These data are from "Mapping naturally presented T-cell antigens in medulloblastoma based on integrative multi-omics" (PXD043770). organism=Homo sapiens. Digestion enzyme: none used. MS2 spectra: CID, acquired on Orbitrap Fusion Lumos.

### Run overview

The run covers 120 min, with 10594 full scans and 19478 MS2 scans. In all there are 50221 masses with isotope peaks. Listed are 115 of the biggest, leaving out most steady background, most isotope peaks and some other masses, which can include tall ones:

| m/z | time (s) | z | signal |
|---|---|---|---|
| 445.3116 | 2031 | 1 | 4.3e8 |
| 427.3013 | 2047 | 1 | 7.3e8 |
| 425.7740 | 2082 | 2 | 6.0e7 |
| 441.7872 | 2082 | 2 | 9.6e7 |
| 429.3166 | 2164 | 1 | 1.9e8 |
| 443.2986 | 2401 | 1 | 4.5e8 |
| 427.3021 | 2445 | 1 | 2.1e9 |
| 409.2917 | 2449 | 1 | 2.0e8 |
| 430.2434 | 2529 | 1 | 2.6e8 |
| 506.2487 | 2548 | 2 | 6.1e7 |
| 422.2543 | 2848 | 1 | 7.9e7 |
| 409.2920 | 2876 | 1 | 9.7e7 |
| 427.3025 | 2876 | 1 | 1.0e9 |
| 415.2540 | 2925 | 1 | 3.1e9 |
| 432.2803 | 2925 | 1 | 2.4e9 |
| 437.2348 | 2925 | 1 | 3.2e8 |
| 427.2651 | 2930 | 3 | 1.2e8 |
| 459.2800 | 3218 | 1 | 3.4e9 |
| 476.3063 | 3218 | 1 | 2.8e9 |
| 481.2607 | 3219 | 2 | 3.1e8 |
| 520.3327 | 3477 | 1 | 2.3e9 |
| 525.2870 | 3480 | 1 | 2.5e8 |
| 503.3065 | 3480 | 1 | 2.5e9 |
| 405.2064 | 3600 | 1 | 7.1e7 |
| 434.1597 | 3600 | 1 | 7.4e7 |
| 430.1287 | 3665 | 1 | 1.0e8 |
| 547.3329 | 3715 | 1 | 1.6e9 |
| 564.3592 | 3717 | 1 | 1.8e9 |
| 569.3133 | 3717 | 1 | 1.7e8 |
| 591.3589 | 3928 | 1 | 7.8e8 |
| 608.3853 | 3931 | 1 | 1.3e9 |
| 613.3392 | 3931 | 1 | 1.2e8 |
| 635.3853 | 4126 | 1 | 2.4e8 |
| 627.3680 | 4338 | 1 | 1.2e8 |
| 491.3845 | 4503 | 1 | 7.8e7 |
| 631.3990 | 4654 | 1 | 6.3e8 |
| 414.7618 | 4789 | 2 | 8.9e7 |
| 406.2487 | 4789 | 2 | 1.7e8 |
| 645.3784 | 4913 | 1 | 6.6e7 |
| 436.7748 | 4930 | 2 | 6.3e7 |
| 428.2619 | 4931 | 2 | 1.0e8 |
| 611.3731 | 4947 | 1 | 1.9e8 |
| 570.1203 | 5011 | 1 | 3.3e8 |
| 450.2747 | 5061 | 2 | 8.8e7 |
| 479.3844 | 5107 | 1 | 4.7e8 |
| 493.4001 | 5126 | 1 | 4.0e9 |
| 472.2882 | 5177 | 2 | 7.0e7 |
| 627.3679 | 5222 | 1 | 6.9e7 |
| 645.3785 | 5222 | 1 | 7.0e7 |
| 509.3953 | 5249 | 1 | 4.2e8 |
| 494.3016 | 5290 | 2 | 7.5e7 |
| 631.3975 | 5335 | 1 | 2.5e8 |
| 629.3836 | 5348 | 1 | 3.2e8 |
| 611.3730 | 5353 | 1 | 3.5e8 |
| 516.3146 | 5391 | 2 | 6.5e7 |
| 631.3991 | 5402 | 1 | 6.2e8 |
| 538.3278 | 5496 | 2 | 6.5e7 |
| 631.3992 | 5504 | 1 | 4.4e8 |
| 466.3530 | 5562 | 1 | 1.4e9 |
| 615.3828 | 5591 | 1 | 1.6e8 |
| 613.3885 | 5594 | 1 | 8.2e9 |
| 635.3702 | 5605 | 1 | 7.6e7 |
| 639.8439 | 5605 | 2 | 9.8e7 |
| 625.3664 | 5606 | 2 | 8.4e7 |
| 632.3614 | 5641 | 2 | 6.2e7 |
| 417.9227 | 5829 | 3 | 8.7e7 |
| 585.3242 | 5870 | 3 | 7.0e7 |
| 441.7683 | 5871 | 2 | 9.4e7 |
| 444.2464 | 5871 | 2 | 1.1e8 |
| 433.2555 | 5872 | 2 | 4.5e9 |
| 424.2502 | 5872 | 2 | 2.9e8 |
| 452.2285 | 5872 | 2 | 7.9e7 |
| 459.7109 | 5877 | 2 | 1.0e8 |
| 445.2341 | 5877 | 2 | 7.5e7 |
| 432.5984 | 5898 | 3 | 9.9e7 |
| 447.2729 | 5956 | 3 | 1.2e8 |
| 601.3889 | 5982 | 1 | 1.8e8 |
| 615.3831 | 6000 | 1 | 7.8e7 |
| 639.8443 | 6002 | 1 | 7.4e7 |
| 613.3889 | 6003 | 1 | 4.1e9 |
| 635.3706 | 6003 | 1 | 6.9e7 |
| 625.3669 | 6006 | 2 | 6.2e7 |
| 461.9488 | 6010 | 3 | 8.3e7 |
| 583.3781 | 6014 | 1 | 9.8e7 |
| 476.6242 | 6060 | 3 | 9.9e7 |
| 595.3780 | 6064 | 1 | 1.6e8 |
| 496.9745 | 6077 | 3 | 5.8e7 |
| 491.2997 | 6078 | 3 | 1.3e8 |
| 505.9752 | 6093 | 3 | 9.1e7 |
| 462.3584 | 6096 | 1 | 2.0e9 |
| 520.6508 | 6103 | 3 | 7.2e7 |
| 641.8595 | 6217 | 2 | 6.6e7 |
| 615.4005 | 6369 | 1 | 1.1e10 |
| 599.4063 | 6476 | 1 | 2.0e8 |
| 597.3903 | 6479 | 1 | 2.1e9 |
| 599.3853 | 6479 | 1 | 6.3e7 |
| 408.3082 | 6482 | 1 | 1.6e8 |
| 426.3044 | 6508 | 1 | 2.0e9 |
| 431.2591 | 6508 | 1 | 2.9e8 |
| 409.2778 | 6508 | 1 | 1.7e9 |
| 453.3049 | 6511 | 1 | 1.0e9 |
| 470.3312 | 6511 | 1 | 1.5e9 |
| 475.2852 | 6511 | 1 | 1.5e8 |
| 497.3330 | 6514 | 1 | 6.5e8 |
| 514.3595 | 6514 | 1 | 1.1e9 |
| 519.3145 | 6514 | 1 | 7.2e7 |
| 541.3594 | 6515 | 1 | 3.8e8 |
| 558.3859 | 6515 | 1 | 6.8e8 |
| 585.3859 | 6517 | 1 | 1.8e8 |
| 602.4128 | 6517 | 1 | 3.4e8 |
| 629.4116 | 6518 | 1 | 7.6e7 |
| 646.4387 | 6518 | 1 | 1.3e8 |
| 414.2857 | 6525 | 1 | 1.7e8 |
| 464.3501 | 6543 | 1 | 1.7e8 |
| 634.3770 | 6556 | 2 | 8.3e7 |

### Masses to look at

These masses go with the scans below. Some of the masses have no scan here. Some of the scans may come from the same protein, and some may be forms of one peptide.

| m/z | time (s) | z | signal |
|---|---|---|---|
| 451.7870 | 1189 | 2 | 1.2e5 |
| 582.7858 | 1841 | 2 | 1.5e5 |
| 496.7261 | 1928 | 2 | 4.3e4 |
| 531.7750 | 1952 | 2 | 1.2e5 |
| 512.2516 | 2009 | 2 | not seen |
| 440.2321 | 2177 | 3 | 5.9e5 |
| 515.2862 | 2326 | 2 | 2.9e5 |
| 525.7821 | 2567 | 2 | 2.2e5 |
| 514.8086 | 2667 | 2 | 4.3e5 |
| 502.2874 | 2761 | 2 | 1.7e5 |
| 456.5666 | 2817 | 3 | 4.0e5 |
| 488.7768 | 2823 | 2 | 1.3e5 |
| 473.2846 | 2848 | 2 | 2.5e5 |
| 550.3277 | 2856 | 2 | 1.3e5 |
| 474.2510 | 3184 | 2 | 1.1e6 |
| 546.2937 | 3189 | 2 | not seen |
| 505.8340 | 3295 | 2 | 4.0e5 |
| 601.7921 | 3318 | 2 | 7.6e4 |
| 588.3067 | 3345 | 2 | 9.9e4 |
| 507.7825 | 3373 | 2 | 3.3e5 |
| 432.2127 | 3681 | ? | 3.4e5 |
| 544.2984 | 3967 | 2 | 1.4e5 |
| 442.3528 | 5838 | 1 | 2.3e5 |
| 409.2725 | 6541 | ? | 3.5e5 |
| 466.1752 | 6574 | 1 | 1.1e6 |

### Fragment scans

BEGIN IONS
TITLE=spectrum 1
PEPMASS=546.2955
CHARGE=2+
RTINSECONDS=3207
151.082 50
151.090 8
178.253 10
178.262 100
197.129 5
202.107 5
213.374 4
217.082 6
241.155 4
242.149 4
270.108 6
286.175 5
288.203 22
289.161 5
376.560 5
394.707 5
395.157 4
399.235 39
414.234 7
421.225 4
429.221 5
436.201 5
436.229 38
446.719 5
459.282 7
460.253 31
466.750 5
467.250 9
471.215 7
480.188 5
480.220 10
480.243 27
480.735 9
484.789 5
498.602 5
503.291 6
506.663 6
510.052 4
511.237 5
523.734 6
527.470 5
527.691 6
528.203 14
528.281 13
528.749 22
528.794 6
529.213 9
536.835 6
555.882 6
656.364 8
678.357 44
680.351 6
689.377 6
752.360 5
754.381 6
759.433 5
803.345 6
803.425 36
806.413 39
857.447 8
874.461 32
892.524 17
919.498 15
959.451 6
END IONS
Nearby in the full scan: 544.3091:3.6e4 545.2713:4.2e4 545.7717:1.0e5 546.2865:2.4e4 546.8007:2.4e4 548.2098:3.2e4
Peak assignments: 289.161 (y2+), 436.229 (y3+), 678.357 (y5+), 806.413 (y6+), 919.498 (y7+), 460.253 (y7++), 286.175 (b3+), 414.234 (b4+), 656.364 (b6+), 803.425 (b7+), 394.707 (y6-H2O++)
Interpretation: TAIQEIFNR
Conf.: confident
Other possibilities: n/a
Source protein: Tubulin beta-1 chain (TUBB1, Q9H4B7)

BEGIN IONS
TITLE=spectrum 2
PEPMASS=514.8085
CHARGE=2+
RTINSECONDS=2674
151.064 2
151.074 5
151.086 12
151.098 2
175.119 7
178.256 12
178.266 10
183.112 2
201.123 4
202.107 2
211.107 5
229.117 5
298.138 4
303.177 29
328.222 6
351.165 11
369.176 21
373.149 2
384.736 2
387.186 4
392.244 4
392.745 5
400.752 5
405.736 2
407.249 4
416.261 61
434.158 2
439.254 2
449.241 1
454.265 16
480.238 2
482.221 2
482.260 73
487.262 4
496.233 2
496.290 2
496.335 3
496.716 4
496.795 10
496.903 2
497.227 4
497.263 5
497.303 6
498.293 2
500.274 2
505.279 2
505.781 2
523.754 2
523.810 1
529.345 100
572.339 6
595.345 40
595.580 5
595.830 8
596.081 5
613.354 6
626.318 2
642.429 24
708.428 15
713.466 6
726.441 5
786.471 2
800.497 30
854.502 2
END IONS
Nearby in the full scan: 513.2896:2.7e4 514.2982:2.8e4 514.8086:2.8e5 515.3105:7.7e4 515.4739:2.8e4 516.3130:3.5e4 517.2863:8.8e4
Peak assignments: 175.119 (y1+), 303.177 (y2+), 416.261 (y3+), 529.345 (y4+), 642.429 (y5+), 713.466 (y6+), 800.497 (y7+), 400.752 (y7++), 229.117 (b2+), 387.186 (b4+), 500.274 (b5+), 613.354 (b6+), 726.441 (b7+), 854.502 (b8+), 211.107 (b2-H2O+), 298.138 (b3-H2O+), 369.176 (b4-H2O+), 482.260 (b5-H2O+), 595.345 (b6-H2O+), 708.428 (b7-H2O+), 201.123 (a2+)
Interpretation: EVSAIIIQR
Conf.: confident
Other possibilities: n/a
Source protein: Sodium channel protein type 2 subunit alpha (SCN2A, Q99250)

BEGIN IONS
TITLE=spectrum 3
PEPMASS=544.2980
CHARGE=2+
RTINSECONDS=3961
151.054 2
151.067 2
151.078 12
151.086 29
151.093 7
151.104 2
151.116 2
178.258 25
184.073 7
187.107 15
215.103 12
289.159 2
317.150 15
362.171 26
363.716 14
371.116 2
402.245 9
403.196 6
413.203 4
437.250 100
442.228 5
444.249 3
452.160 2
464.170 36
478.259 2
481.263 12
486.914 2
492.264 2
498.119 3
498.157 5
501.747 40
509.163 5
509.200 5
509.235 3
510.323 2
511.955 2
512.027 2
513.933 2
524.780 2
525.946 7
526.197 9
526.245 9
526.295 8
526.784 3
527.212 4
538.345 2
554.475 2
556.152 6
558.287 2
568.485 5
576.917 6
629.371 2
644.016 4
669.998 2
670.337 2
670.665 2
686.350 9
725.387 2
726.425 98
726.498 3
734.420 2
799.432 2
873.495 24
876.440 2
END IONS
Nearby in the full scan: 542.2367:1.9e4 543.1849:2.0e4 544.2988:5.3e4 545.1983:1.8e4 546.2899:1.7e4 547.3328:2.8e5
Peak assignments: 289.159 (y2+), 402.245 (y3+), 629.371 (y5+), 726.425 (y6+), 363.716 (y6++), 873.495 (y7+), 437.250 (y7++), 215.103 (b2+), 362.171 (b3+), 686.350 (b6+), 799.432 (b7+), 187.107 (a2+)
Interpretation: DVFPNILNR
Conf.: confident
Other possibilities: n/a
Source protein: Melanoma-associated antigen E2 (MAGEE2, Q8TD90)

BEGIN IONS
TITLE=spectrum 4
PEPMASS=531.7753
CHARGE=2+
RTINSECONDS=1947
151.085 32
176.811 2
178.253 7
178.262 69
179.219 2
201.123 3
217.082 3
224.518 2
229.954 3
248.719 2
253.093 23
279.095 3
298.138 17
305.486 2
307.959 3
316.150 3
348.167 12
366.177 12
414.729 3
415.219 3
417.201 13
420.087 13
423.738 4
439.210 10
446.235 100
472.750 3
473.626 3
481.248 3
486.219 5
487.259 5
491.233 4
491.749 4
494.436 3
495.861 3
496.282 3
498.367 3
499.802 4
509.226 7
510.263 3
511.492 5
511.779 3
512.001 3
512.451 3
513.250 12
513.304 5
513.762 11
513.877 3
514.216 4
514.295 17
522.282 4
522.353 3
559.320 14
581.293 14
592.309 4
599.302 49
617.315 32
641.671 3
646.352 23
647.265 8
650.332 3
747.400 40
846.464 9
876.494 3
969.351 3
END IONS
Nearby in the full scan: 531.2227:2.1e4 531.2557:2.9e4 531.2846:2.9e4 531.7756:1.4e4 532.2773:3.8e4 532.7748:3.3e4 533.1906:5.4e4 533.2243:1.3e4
Peak assignments: 446.235 (y4+), 559.320 (y5+), 646.352 (y6+), 747.400 (y7+), 846.464 (y8+), 423.738 (y8++), 217.082 (b2+), 316.150 (b3+), 417.201 (b4+), 617.315 (b6+), 414.729 (y8-H2O++), 298.138 (b3-H2O+), 486.219 (b5-H2O+), 599.302 (b6-H2O+), 201.123 (internal TV)
Interpretation: DTVTSIPSSR
Conf.: confident
Other possibilities: n/a
Source protein: Microtubule-associated protein 1A (MAP1A, P78559)

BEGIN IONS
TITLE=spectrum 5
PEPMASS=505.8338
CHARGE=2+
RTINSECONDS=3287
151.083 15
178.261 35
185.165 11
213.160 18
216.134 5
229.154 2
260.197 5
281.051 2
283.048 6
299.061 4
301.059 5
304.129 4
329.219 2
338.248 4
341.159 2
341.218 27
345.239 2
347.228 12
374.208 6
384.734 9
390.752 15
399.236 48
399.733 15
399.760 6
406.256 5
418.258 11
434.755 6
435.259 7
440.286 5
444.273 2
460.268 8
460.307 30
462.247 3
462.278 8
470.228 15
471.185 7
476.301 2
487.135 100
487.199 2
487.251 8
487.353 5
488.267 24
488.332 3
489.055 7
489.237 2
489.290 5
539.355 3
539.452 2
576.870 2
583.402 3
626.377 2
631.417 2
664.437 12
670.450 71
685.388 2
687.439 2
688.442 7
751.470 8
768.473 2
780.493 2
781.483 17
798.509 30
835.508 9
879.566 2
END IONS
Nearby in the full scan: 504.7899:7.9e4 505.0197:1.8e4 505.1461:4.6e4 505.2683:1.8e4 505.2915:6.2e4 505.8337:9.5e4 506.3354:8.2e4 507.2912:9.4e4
Peak assignments: 260.197 (y2+), 347.228 (y3+), 670.450 (y6+), 798.509 (y7+), 399.760 (y7++), 213.160 (b2+), 341.218 (b3+), 664.437 (b6+), 751.470 (b7+), 879.566 (b8+), 440.286 (b8++), 329.219 (y3-H2O+), 780.493 (y7-H2O+), 781.483 (y7-NH3+), 390.752 (y7-H2O++), 185.165 (a2+), 539.355 (internal PIISK)
Interpretation: IVQPIISKL
Conf.: confident
Other possibilities: n/a
Source protein: Endoplasmic reticulum chaperone BiP (HSPA5, P11021)

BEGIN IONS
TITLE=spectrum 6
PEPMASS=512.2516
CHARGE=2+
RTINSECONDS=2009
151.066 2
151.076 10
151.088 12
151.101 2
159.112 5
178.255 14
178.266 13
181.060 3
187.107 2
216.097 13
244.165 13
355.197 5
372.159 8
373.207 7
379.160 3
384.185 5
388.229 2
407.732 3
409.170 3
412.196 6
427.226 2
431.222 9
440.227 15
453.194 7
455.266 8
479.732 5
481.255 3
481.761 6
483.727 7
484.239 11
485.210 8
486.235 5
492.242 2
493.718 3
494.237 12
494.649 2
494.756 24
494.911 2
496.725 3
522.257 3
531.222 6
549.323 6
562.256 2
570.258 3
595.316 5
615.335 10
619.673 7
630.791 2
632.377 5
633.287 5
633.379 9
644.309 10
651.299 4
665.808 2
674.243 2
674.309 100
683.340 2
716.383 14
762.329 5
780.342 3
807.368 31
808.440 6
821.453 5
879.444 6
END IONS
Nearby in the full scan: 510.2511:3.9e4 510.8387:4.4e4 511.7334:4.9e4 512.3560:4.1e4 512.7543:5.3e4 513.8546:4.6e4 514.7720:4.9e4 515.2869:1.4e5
Peak assignments: 244.165 (y2+), 373.207 (y3+), 615.335 (y5+), 716.383 (y6+), 879.444 (y7+), 440.227 (y7++), 409.170 (b4+), 522.257 (b5+), 651.299 (b6+), 780.342 (b7+), 355.197 (y3-H2O+), 484.239 (y4-H2O+), 431.222 (y7-H2O++), 633.287 (b6-H2O+), 762.329 (b7-H2O+)
Interpretation: GSYTLEEPK
Conf.: confident
Other possibilities: n/a
Source protein: Syndecan-3 (SDC3, O75056)

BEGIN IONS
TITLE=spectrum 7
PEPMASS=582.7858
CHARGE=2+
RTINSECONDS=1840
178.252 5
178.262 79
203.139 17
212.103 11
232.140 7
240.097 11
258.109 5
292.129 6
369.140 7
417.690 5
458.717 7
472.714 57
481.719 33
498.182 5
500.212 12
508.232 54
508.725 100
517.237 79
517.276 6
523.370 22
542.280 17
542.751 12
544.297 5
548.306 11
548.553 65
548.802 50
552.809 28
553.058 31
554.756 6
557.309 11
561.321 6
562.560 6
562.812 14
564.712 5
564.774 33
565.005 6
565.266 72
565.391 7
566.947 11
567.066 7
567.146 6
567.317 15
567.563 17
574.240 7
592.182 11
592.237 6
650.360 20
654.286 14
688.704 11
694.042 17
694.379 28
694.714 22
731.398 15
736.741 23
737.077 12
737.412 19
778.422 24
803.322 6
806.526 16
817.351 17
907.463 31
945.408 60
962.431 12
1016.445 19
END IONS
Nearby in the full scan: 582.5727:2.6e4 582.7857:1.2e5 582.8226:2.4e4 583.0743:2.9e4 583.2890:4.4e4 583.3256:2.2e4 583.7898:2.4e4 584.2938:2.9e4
Peak assignments: 203.139 (y2+), 650.360 (y5+), 778.422 (y6+), 907.463 (y7+), 258.109 (b2+), 417.690 (b6++), 962.431 (b7+), 481.719 (b7++), 517.237 (b8++), 240.097 (b2-H2O+), 369.140 (b3-H2O+), 498.182 (b4-NH3+), 654.286 (b5-NH3+), 817.351 (b6-NH3+), 945.408 (b7-NH3+), 472.714 (b7-H2O++), 1016.445 (b8-NH3+), 508.232 (b8-H2O++), 508.725 (b8-NH3++), 292.129 (internal YQ)
Interpretation: QEEQRYQAL
Conf.: confident
Other possibilities: n/a
Source protein: Transforming acidic coiled-coil-containing protein 1 (TACC1, O75410)

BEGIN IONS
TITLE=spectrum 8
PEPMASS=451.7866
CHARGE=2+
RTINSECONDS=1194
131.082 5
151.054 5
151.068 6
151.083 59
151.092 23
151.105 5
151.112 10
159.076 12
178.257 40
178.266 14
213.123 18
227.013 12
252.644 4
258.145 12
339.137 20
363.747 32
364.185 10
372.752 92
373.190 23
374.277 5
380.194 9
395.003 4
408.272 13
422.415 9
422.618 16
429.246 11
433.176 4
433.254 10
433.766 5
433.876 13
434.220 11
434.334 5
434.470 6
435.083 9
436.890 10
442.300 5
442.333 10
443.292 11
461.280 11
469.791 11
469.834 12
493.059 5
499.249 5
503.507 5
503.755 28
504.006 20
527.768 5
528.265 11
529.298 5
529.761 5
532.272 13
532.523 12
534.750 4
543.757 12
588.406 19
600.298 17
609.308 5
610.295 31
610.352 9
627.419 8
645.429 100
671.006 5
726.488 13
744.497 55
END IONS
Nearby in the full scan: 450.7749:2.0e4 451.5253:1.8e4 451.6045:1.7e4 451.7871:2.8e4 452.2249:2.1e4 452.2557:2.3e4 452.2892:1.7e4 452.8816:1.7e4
Peak assignments: 374.277 (y3+), 588.406 (y5+), 645.429 (y6+), 744.497 (y7+), 372.752 (y7++), 408.272 (y8++), 159.076 (b2+), 258.145 (b3+), 529.298 (b6+), 627.419 (y6-H2O+), 726.488 (y7-H2O+), 363.747 (y7-H2O++), 610.352 (b7-H2O+), 131.082 (a2+), 442.300 (internal TIVK)
Interpretation: SAVGTIVKK
Conf.: confident
Other possibilities: n/a
Source protein: SAP30-binding protein (SAP30BP, Q9UHR5)

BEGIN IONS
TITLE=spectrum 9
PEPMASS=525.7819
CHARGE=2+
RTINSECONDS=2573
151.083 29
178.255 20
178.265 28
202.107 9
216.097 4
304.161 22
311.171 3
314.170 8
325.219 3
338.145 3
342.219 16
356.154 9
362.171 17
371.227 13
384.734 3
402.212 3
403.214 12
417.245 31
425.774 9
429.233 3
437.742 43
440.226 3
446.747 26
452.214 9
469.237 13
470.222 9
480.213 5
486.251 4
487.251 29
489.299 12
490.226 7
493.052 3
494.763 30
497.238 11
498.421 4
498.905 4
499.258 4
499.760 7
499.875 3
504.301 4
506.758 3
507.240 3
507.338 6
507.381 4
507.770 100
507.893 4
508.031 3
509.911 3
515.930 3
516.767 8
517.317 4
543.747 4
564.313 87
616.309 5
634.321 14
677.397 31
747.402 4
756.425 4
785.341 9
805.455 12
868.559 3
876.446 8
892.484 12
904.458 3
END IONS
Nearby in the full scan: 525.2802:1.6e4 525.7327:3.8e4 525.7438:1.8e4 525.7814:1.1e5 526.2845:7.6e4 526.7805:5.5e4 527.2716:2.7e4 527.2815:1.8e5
Peak assignments: 304.161 (y2+), 417.245 (y3+), 564.313 (y4+), 677.397 (y5+), 805.455 (y6+), 892.484 (y7+), 446.747 (y7++), 487.251 (b5+), 634.321 (b6+), 747.402 (b7+), 876.446 (b8+), 437.742 (y7-H2O++), 356.154 (b4-H2O+), 469.237 (b5-H2O+), 470.222 (b5-NH3+), 616.309 (b6-H2O+), 216.097 (internal SQ)
Interpretation: GTSQIFLER
Conf.: confident
Other possibilities: n/a
Source protein: Putative uncharacterized protein FLJ31958 (Q96MT0)

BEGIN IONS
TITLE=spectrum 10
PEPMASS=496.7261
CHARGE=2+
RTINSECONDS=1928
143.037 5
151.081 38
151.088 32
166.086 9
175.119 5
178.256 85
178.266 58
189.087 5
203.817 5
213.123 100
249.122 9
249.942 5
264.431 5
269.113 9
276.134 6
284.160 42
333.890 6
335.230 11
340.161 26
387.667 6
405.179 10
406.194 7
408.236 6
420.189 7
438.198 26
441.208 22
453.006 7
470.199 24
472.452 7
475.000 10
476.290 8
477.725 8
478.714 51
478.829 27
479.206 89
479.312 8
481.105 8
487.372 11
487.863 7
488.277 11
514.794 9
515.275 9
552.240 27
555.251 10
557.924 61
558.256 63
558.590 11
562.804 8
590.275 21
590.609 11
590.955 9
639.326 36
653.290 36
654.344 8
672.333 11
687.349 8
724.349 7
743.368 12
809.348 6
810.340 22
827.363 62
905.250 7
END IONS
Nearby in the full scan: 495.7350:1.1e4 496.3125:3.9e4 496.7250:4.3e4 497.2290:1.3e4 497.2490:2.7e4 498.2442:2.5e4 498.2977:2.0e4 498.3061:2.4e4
Peak assignments: 166.086 (y1+), 438.198 (y4+), 552.240 (y5+), 653.290 (y6+), 340.161 (b4+), 441.208 (b5+), 555.251 (b6+), 827.363 (b9+), 276.134 (y2-H2O+), 420.189 (y4-H2O+), 809.348 (b9-H2O+), 810.340 (b9-NH3+)
Interpretation: AGPNTNGSQF
Conf.: probable
Other possibilities: n/a
Source protein: Peptidyl-prolyl cis-trans isomerase A (PPIA, P62937) (or a close relative)

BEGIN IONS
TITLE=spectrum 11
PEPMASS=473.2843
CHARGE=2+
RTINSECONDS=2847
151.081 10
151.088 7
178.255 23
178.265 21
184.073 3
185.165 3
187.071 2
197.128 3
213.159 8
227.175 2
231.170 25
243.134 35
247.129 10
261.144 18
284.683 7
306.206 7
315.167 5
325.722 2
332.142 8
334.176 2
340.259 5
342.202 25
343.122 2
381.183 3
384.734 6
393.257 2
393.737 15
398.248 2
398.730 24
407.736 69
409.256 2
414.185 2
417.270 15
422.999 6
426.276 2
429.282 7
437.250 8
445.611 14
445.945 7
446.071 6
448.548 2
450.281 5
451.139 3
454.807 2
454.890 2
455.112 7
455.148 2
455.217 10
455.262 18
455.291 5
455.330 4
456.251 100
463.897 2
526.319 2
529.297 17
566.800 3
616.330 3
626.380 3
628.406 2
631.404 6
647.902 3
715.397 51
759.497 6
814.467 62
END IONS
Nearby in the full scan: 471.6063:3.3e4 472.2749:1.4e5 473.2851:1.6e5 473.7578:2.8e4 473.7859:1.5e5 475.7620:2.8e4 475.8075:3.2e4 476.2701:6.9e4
Peak assignments: 231.170 (y2+), 417.270 (y4+), 631.404 (y6+), 759.497 (y7+), 187.071 (b2+), 315.167 (b3+), 529.297 (b5+), 616.330 (b6+), 715.397 (b7+), 814.467 (b8+), 407.736 (b8++), 213.159 (y2-H2O+), 398.730 (b8-H2O++)
Interpretation: GEKTISVVL
Conf.: confident
Other possibilities: n/a
Source protein: DNA repair protein XRCC1 (XRCC1, P18887)

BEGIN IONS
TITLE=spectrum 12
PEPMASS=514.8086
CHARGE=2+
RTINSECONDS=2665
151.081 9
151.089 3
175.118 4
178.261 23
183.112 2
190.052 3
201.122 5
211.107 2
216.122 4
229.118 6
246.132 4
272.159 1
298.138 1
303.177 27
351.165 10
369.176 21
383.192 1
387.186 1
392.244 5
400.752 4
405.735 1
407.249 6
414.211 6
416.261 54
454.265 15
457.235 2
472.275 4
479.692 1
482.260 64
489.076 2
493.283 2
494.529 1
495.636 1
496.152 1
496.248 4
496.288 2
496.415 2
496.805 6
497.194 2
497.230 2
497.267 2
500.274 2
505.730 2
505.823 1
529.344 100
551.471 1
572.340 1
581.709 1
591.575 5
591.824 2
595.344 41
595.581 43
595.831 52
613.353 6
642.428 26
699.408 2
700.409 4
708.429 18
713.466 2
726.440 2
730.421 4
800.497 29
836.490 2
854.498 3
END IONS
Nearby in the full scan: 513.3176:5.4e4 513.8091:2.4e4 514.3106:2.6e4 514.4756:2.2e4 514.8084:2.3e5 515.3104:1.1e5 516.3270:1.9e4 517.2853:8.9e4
The same precursor as scan 2 and at about the same time. The peaks in common include that scan's y1+, y2+, y3+, y4+, y5+, y6+, y7+ and y7++.
Peak assignments: 175.118 (y1+), 303.177 (y2+), 416.261 (y3+), 529.344 (y4+), 642.428 (y5+), 713.466 (y6+), 800.497 (y7+), 400.752 (y7++), 229.118 (b2+), 387.186 (b4+), 500.274 (b5+), 613.353 (b6+), 726.440 (b7+), 854.498 (b8+), 392.244 (y7-NH3++), 211.107 (b2-H2O+), 298.138 (b3-H2O+), 369.176 (b4-H2O+), 482.260 (b5-H2O+), 595.344 (b6-H2O+), 708.429 (b7-H2O+), 836.490 (b8-H2O+), 201.122 (a2+), 472.275 (a5+), 272.159 (internal SAI)
Interpretation: EVSAIIIQR
Conf.: confident
Other possibilities: n/a
Source protein: Sodium channel protein type 2 subunit alpha (SCN2A, Q99250)

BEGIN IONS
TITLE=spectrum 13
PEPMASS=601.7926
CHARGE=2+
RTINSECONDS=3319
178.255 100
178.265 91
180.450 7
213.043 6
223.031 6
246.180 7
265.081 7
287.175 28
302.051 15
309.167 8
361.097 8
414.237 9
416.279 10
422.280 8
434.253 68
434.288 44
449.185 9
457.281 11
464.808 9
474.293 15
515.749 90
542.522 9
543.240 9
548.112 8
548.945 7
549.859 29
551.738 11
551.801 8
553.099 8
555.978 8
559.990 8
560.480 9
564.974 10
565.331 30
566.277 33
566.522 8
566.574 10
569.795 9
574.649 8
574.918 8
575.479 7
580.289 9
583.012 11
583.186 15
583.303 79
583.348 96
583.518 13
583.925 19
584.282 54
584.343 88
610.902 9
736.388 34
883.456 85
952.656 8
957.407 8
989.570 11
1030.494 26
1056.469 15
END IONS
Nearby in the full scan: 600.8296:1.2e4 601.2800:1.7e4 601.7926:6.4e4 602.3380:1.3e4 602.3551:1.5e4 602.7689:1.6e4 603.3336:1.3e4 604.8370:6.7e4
Peak assignments: 246.180 (y2+), 474.293 (y4+), 736.388 (y6+), 883.456 (y7+), 1030.494 (y8+), 515.749 (y8++), 566.277 (y9++), 957.407 (b8+), 1056.469 (b9+), 449.185 (b4-H2O+), 569.795 (precursor-CH4SO++)
Interpretation: ATM[Oxidation]FFDEVVK
Conf.: confident
Other possibilities: n/a
Source protein: Coenzyme Q-binding protein COQ10 homolog A, mitochondrial (COQ10A, Q96MF6)

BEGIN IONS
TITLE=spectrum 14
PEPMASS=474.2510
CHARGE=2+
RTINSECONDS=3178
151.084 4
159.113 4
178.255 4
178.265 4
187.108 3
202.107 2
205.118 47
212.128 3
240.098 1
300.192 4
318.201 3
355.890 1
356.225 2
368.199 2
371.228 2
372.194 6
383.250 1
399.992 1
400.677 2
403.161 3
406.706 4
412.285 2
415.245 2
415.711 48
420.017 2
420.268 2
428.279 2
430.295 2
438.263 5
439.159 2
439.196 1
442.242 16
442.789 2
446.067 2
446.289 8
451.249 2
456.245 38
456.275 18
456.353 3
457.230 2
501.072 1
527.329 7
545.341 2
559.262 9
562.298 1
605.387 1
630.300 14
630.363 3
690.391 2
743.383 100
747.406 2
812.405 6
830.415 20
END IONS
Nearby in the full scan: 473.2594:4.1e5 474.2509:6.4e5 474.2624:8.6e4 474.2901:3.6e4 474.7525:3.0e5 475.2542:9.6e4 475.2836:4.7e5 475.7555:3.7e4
Peak assignments: 205.118 (y2+), 318.201 (y3+), 545.341 (y5+), 240.098 (b2+), 403.161 (b3+), 559.262 (b4+), 630.300 (b5+), 743.383 (b6+), 372.194 (b6++), 830.415 (b7+), 415.711 (b7++), 187.108 (y2-H2O+), 300.192 (y3-H2O+), 371.228 (y4-H2O+), 527.329 (y5-H2O+), 690.391 (y6-H2O+), 812.405 (b7-H2O+), 406.706 (b7-H2O++)
Interpretation: [Gln->pyro-Glu]-QQYRALSV
Conf.: confident
Other possibilities: n/a
Source protein: Tubulin beta-1 chain (TUBB1, Q9H4B7)

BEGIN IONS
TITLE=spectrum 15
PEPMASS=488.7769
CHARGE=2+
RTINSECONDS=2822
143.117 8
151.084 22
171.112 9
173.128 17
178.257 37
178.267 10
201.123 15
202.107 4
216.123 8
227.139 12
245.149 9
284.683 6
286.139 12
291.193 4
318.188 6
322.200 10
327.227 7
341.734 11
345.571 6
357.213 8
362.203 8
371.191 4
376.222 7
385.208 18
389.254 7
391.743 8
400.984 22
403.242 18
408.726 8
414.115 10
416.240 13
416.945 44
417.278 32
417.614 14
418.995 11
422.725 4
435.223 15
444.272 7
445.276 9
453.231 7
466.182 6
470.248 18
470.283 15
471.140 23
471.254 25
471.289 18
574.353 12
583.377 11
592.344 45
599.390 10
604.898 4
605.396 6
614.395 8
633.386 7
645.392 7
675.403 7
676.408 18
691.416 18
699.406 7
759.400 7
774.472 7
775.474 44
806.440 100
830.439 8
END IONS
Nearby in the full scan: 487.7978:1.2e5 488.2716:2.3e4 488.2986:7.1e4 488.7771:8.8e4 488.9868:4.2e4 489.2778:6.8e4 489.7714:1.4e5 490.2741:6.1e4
Peak assignments: 445.276 (y4+), 592.344 (y5+), 691.416 (y6+), 806.440 (y7+), 171.112 (b2+), 286.139 (b3+), 385.208 (b4+), 759.400 (b7+), 830.439 (b8+), 201.123 (y2-NH3+), 143.117 (a2+), 357.213 (a4+)
Interpretation: AVDVFQVAK
Conf.: confident
Other possibilities: n/a
Source protein: Receptor-type tyrosine-protein phosphatase gamma (PTPRG, P23470)

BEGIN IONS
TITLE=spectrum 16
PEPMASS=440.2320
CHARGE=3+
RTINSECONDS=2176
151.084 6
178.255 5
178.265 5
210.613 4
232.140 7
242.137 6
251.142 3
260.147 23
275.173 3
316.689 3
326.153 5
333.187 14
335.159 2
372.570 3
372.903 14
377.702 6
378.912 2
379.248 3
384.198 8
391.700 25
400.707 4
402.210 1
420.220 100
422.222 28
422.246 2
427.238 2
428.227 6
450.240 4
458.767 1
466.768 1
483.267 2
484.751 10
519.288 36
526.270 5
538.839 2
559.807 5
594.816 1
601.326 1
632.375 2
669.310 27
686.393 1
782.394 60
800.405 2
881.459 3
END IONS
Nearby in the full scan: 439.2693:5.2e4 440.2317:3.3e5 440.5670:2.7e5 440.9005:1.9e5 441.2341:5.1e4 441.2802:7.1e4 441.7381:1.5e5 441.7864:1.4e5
Peak assignments: 232.140 (y2+), 333.187 (y3+), 420.220 (y4+), 210.613 (y4++), 519.288 (y5+), 260.147 (y5++), 632.375 (y6+), 316.689 (y6++), 466.768 (y9++), 559.807 (y10++), 800.405 (b7+), 400.707 (b7++), 450.240 (b8++), 402.210 (y4-H2O+), 251.142 (y5-H2O++), 669.310 (b6-H2O+), 335.159 (b6-H2O++), 782.394 (b7-H2O+), 391.700 (b7-H2O++), 881.459 (b8-H2O+), 484.751 (b9-H2O++)
Interpretation: EAWRSGLVSTGR
Conf.: confident
Other possibilities: n/a
Source protein: Protocadherin gamma-C3 (PCDHGC3, Q9UN70)

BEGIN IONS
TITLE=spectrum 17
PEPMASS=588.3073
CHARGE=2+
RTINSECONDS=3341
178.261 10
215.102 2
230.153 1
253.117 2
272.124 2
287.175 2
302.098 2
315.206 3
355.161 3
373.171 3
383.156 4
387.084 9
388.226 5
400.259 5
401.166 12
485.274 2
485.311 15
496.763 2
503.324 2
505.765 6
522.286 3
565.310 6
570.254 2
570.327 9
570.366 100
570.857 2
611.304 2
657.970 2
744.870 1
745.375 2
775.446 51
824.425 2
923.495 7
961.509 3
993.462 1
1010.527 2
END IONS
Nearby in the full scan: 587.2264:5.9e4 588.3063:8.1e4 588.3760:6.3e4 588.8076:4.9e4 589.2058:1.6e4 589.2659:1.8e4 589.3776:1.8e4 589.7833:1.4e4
Peak assignments: 253.117 (y2+), 565.310 (y5+), 775.446 (y7+), 388.226 (y7++), 961.509 (y9+), 215.102 (b2+), 272.124 (b3+), 401.166 (b4+), 611.304 (b6+), 824.425 (b8+), 923.495 (b9+), 1010.527 (b10+), 505.765 (b10++), 383.156 (b4-H2O+), 496.763 (b10-H2O++), 373.171 (a4+), 302.098 (internal DGE)
Interpretation: VDGEPLGRVSF
Conf.: confident
Other possibilities: n/a
Source protein: Peptidyl-prolyl cis-trans isomerase A (PPIA, P62937)

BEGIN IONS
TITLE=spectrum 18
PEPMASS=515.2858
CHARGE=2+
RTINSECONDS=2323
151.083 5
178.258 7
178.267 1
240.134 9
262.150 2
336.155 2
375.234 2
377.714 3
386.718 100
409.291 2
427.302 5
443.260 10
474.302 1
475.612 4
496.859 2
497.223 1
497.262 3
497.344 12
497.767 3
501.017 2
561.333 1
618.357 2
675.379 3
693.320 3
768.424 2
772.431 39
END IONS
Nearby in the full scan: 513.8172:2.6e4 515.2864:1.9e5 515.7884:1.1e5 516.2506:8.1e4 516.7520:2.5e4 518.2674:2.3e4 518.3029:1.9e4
Peak assignments: 262.150 (y2+), 375.234 (y3+), 474.302 (y4+), 561.333 (y5+), 618.357 (y6+), 675.379 (y7+), 772.431 (y8+), 386.718 (y8++), 443.260 (y9++), 768.424 (b9+), 377.714 (y8-H2O++), 240.134 (b3-H2O+)
Interpretation: GSLPGGSVISR
Conf.: confident
Other possibilities: n/a
Source protein: Diacylglycerol kinase delta (DGKD, Q16760)

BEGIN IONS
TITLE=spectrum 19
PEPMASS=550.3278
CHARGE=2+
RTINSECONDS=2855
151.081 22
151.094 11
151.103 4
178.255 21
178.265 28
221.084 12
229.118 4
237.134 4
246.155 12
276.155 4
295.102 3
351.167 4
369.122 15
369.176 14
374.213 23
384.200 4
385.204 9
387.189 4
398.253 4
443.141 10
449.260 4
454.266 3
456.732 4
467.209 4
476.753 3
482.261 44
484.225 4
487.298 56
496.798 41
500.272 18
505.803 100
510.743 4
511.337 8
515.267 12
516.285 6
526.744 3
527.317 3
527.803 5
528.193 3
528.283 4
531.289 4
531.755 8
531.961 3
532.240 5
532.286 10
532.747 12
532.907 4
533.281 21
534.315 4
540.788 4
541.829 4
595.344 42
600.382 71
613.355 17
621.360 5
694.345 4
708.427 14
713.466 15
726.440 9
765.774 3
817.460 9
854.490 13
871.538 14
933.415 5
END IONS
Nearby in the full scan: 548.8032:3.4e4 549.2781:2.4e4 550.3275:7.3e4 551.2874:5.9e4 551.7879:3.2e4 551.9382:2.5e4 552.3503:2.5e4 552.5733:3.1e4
Against scan 12, the neutral mass is about 71.04 Da heavier. The peaks in common include that scan's b2+, b4+, b5+, b6+, b7+ and b8+. Shifted by that mass: that scan's y1+ to 246.155 (y2+ here), y2+ to 374.213 (y3+ here), y3+ to 487.298 (y4+ here), y4+ to 600.382 (y5+ here), y5+ to 713.466 (y6+ here).
Peak assignments: 246.155 (y2+), 374.213 (y3+), 487.298 (y4+), 600.382 (y5+), 713.466 (y6+), 871.538 (y8+), 229.118 (b2+), 387.189 (b4+), 500.272 (b5+), 613.355 (b6+), 726.440 (b7+), 854.490 (b8+), 505.803 (b9++), 369.176 (b4-H2O+), 482.261 (b5-H2O+), 595.344 (b6-H2O+), 708.427 (b7-H2O+), 496.798 (b9-H2O++), 398.253 (internal IQR), 511.337 (internal IIQR)
Interpretation: EVSAIIIQRA
Conf.: confident
Other possibilities: n/a
Source protein: Sodium channel protein type 2 subunit alpha (SCN2A, Q99250)

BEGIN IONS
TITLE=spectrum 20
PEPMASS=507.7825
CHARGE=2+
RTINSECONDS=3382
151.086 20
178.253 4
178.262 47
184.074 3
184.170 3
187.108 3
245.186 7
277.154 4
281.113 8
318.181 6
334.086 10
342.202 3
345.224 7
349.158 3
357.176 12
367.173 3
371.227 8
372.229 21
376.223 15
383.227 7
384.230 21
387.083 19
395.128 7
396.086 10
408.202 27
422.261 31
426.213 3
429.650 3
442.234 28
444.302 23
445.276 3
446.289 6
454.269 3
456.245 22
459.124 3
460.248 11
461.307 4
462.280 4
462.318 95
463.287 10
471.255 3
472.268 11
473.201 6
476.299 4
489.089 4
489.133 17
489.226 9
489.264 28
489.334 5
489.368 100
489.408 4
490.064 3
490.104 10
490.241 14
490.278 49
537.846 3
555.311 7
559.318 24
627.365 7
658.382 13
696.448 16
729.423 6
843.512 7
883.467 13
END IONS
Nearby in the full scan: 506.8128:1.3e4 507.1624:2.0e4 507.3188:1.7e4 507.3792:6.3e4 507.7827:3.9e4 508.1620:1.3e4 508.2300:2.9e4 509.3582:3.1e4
Peak assignments: 345.224 (y3+), 460.248 (y4+), 559.318 (y5+), 658.382 (y6+), 729.423 (y7+), 357.176 (b4+), 456.245 (b5+), 555.311 (b6+), 883.467 (b9+), 442.234 (b9++), 187.108 (a2+)
Interpretation: DVAAVVDGRL
Conf.: confident
Other possibilities: n/a
Source protein: Glutamine--fructose-6-phosphate aminotransferase [isomerizing] 1 (GFPT1, Q06210)

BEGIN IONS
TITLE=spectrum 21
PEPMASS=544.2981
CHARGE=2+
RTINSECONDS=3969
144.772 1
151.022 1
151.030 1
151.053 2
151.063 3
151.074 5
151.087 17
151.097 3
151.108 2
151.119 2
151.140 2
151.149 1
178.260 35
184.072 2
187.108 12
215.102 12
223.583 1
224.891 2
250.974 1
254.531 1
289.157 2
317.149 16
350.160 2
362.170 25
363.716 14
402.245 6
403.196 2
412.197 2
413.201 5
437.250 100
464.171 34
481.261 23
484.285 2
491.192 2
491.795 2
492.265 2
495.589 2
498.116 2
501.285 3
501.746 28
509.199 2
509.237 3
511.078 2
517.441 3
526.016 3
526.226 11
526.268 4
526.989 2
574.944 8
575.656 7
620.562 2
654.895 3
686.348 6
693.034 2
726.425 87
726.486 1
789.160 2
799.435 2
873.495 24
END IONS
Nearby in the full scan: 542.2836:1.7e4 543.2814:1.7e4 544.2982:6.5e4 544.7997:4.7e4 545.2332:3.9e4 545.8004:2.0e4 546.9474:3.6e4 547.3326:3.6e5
Same precursor as scan 3 and at about the same time. Shared peaks include scan 3's b3+, b6+, b7+, y3+, y6+, y6++, y7+ and y7++.
Peak assignments: 402.245 (y3+), 726.425 (y6+), 363.716 (y6++), 873.495 (y7+), 437.250 (y7++), 215.102 (b2+), 362.170 (b3+), 686.348 (b6+), 799.435 (b7+), 187.108 (a2+)
Interpretation: DVFPNILNR
Conf.: confident
Other possibilities: n/a
Source protein: Melanoma-associated antigen E2 (MAGEE2, Q8TD90)

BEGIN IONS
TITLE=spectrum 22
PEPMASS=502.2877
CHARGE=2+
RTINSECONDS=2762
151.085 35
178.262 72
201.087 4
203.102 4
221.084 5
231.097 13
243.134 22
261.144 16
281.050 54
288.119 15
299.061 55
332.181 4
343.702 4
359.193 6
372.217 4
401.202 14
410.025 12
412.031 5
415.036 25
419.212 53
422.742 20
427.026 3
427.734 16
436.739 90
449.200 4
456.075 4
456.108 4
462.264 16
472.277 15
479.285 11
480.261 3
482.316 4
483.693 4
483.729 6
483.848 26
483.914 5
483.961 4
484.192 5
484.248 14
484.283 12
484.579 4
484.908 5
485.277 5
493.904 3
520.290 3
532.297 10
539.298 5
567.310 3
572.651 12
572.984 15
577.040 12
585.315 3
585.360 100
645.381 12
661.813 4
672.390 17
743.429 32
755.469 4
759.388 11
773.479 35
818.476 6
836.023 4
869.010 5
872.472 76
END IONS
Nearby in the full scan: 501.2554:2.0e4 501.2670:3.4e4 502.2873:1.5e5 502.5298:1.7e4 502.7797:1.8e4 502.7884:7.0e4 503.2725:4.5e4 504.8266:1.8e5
Peak assignments: 261.144 (y2+), 332.181 (y3+), 419.212 (y4+), 532.297 (y5+), 645.381 (y6+), 773.479 (y7+), 231.097 (b2+), 359.193 (b3+), 472.277 (b4+), 585.360 (b5+), 672.390 (b6+), 743.429 (b7+), 372.217 (b7++), 872.472 (b8+), 436.739 (b8++), 243.134 (y2-H2O+), 401.202 (y4-H2O+), 755.469 (y7-H2O+), 427.734 (b8-H2O++), 203.102 (a2+), 201.087 (internal AE), 288.119 (internal SAE)
Interpretation: TEKIISAEL
Conf.: confident
Other possibilities: n/a
Source protein: Lysine-specific demethylase 5A (KDM5A, P29375)

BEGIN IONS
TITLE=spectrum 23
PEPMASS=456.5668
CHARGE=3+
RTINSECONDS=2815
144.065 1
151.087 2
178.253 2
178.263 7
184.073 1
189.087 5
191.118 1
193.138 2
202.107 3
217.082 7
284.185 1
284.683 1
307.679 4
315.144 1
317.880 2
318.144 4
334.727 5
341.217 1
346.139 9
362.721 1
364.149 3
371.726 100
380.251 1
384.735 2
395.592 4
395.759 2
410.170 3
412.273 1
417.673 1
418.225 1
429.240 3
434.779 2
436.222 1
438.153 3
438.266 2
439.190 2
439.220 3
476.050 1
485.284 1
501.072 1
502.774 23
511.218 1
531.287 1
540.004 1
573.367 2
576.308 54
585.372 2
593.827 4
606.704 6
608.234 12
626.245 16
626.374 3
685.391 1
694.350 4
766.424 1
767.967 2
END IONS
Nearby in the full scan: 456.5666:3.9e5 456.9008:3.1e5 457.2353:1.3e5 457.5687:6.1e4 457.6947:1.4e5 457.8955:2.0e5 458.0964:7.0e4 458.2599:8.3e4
Peak assignments: 371.726 (y5++), 429.240 (y6++), 502.774 (y7++), 576.308 (y8++), 418.225 (y9+++), 217.082 (b2+), 364.149 (b3+), 511.218 (b4+), 626.245 (b5+), 346.139 (b3-H2O+), 608.234 (b5-H2O+), 189.087 (a2+), 410.170 (internal FFD)
Interpretation: DTFFDPRWRK
Conf.: probable
Other possibilities: n/a
Source protein: BMP/retinoic acid-inducible neural-specific protein 1 (BRINP1, O60477)

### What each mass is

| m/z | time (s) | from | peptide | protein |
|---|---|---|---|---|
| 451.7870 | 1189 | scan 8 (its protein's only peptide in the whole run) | SAVGTIVKK | SAP30BP (rests on one peptide) |
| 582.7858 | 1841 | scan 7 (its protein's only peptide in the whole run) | QEEQRYQAL | TACC1 (rests on one peptide) |
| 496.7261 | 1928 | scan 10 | AGPNTNGSQF | PPIA (or a close relative) |
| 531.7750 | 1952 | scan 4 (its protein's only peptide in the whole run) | DTVTSIPSSR | MAP1A (rests on one peptide) |
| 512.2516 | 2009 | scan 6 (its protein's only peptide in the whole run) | GSYTLEEPK | SDC3 (rests on one peptide) |
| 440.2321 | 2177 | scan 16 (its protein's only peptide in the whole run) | EAWRSGLVSTGR | PCDHGC3 (rests on one peptide) |
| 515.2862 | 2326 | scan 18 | GSLPGGSVISR | DGKD |
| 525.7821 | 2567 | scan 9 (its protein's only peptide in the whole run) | GTSQIFLER | Putative uncharacterized protein FLJ31958 (Q96MT0) (rests on one peptide) |
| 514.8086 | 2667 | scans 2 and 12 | EVSAIIIQR | SCN2A |
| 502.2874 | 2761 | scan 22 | TEKIISAEL | KDM5A |
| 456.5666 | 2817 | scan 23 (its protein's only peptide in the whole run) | DTFFDPRWRK | BRINP1 (rests on one peptide) |
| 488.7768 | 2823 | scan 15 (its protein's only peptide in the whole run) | AVDVFQVAK | PTPRG (rests on one peptide) |
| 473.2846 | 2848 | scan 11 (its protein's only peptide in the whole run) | GEKTISVVL | XRCC1 (rests on one peptide) |
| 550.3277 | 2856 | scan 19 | EVSAIIIQRA | SCN2A |
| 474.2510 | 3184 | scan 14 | [Gln->pyro-Glu]-QQYRALSV | TUBB1 |
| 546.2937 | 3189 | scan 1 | TAIQEIFNR | TUBB1 |
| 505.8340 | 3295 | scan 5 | IVQPIISKL | HSPA5 |
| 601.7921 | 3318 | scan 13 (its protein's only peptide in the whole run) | ATM[Oxidation]FFDEVVK | COQ10A (rests on one peptide) |
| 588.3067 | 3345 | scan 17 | VDGEPLGRVSF | PPIA |
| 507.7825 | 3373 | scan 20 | DVAAVVDGRL | GFPT1 |
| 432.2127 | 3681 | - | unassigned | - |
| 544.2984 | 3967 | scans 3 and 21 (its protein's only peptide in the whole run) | DVFPNILNR | MAGEE2 (rests on one peptide) |
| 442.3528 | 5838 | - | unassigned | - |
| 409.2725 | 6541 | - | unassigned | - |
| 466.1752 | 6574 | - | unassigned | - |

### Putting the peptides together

- Scans 1 and 14: 2 peptides of Tubulin beta-1 chain (TUBB1, Q9H4B7). These scans cover residues 279-286 and 372-380 of its 451 residues.
- Scans 2, 12 and 19: 2 peptides of Sodium channel protein type 2 subunit alpha (SCN2A, Q99250). These scans cover residues 1906-1915 of its 2005 residues.
- Scans 10 and 17: 2 peptides of Peptidyl-prolyl cis-trans isomerase A (PPIA, P62937). These scans cover residues 12-22 and 103-112 of its 165 residues. 1 of the peptides could also come from a close relative.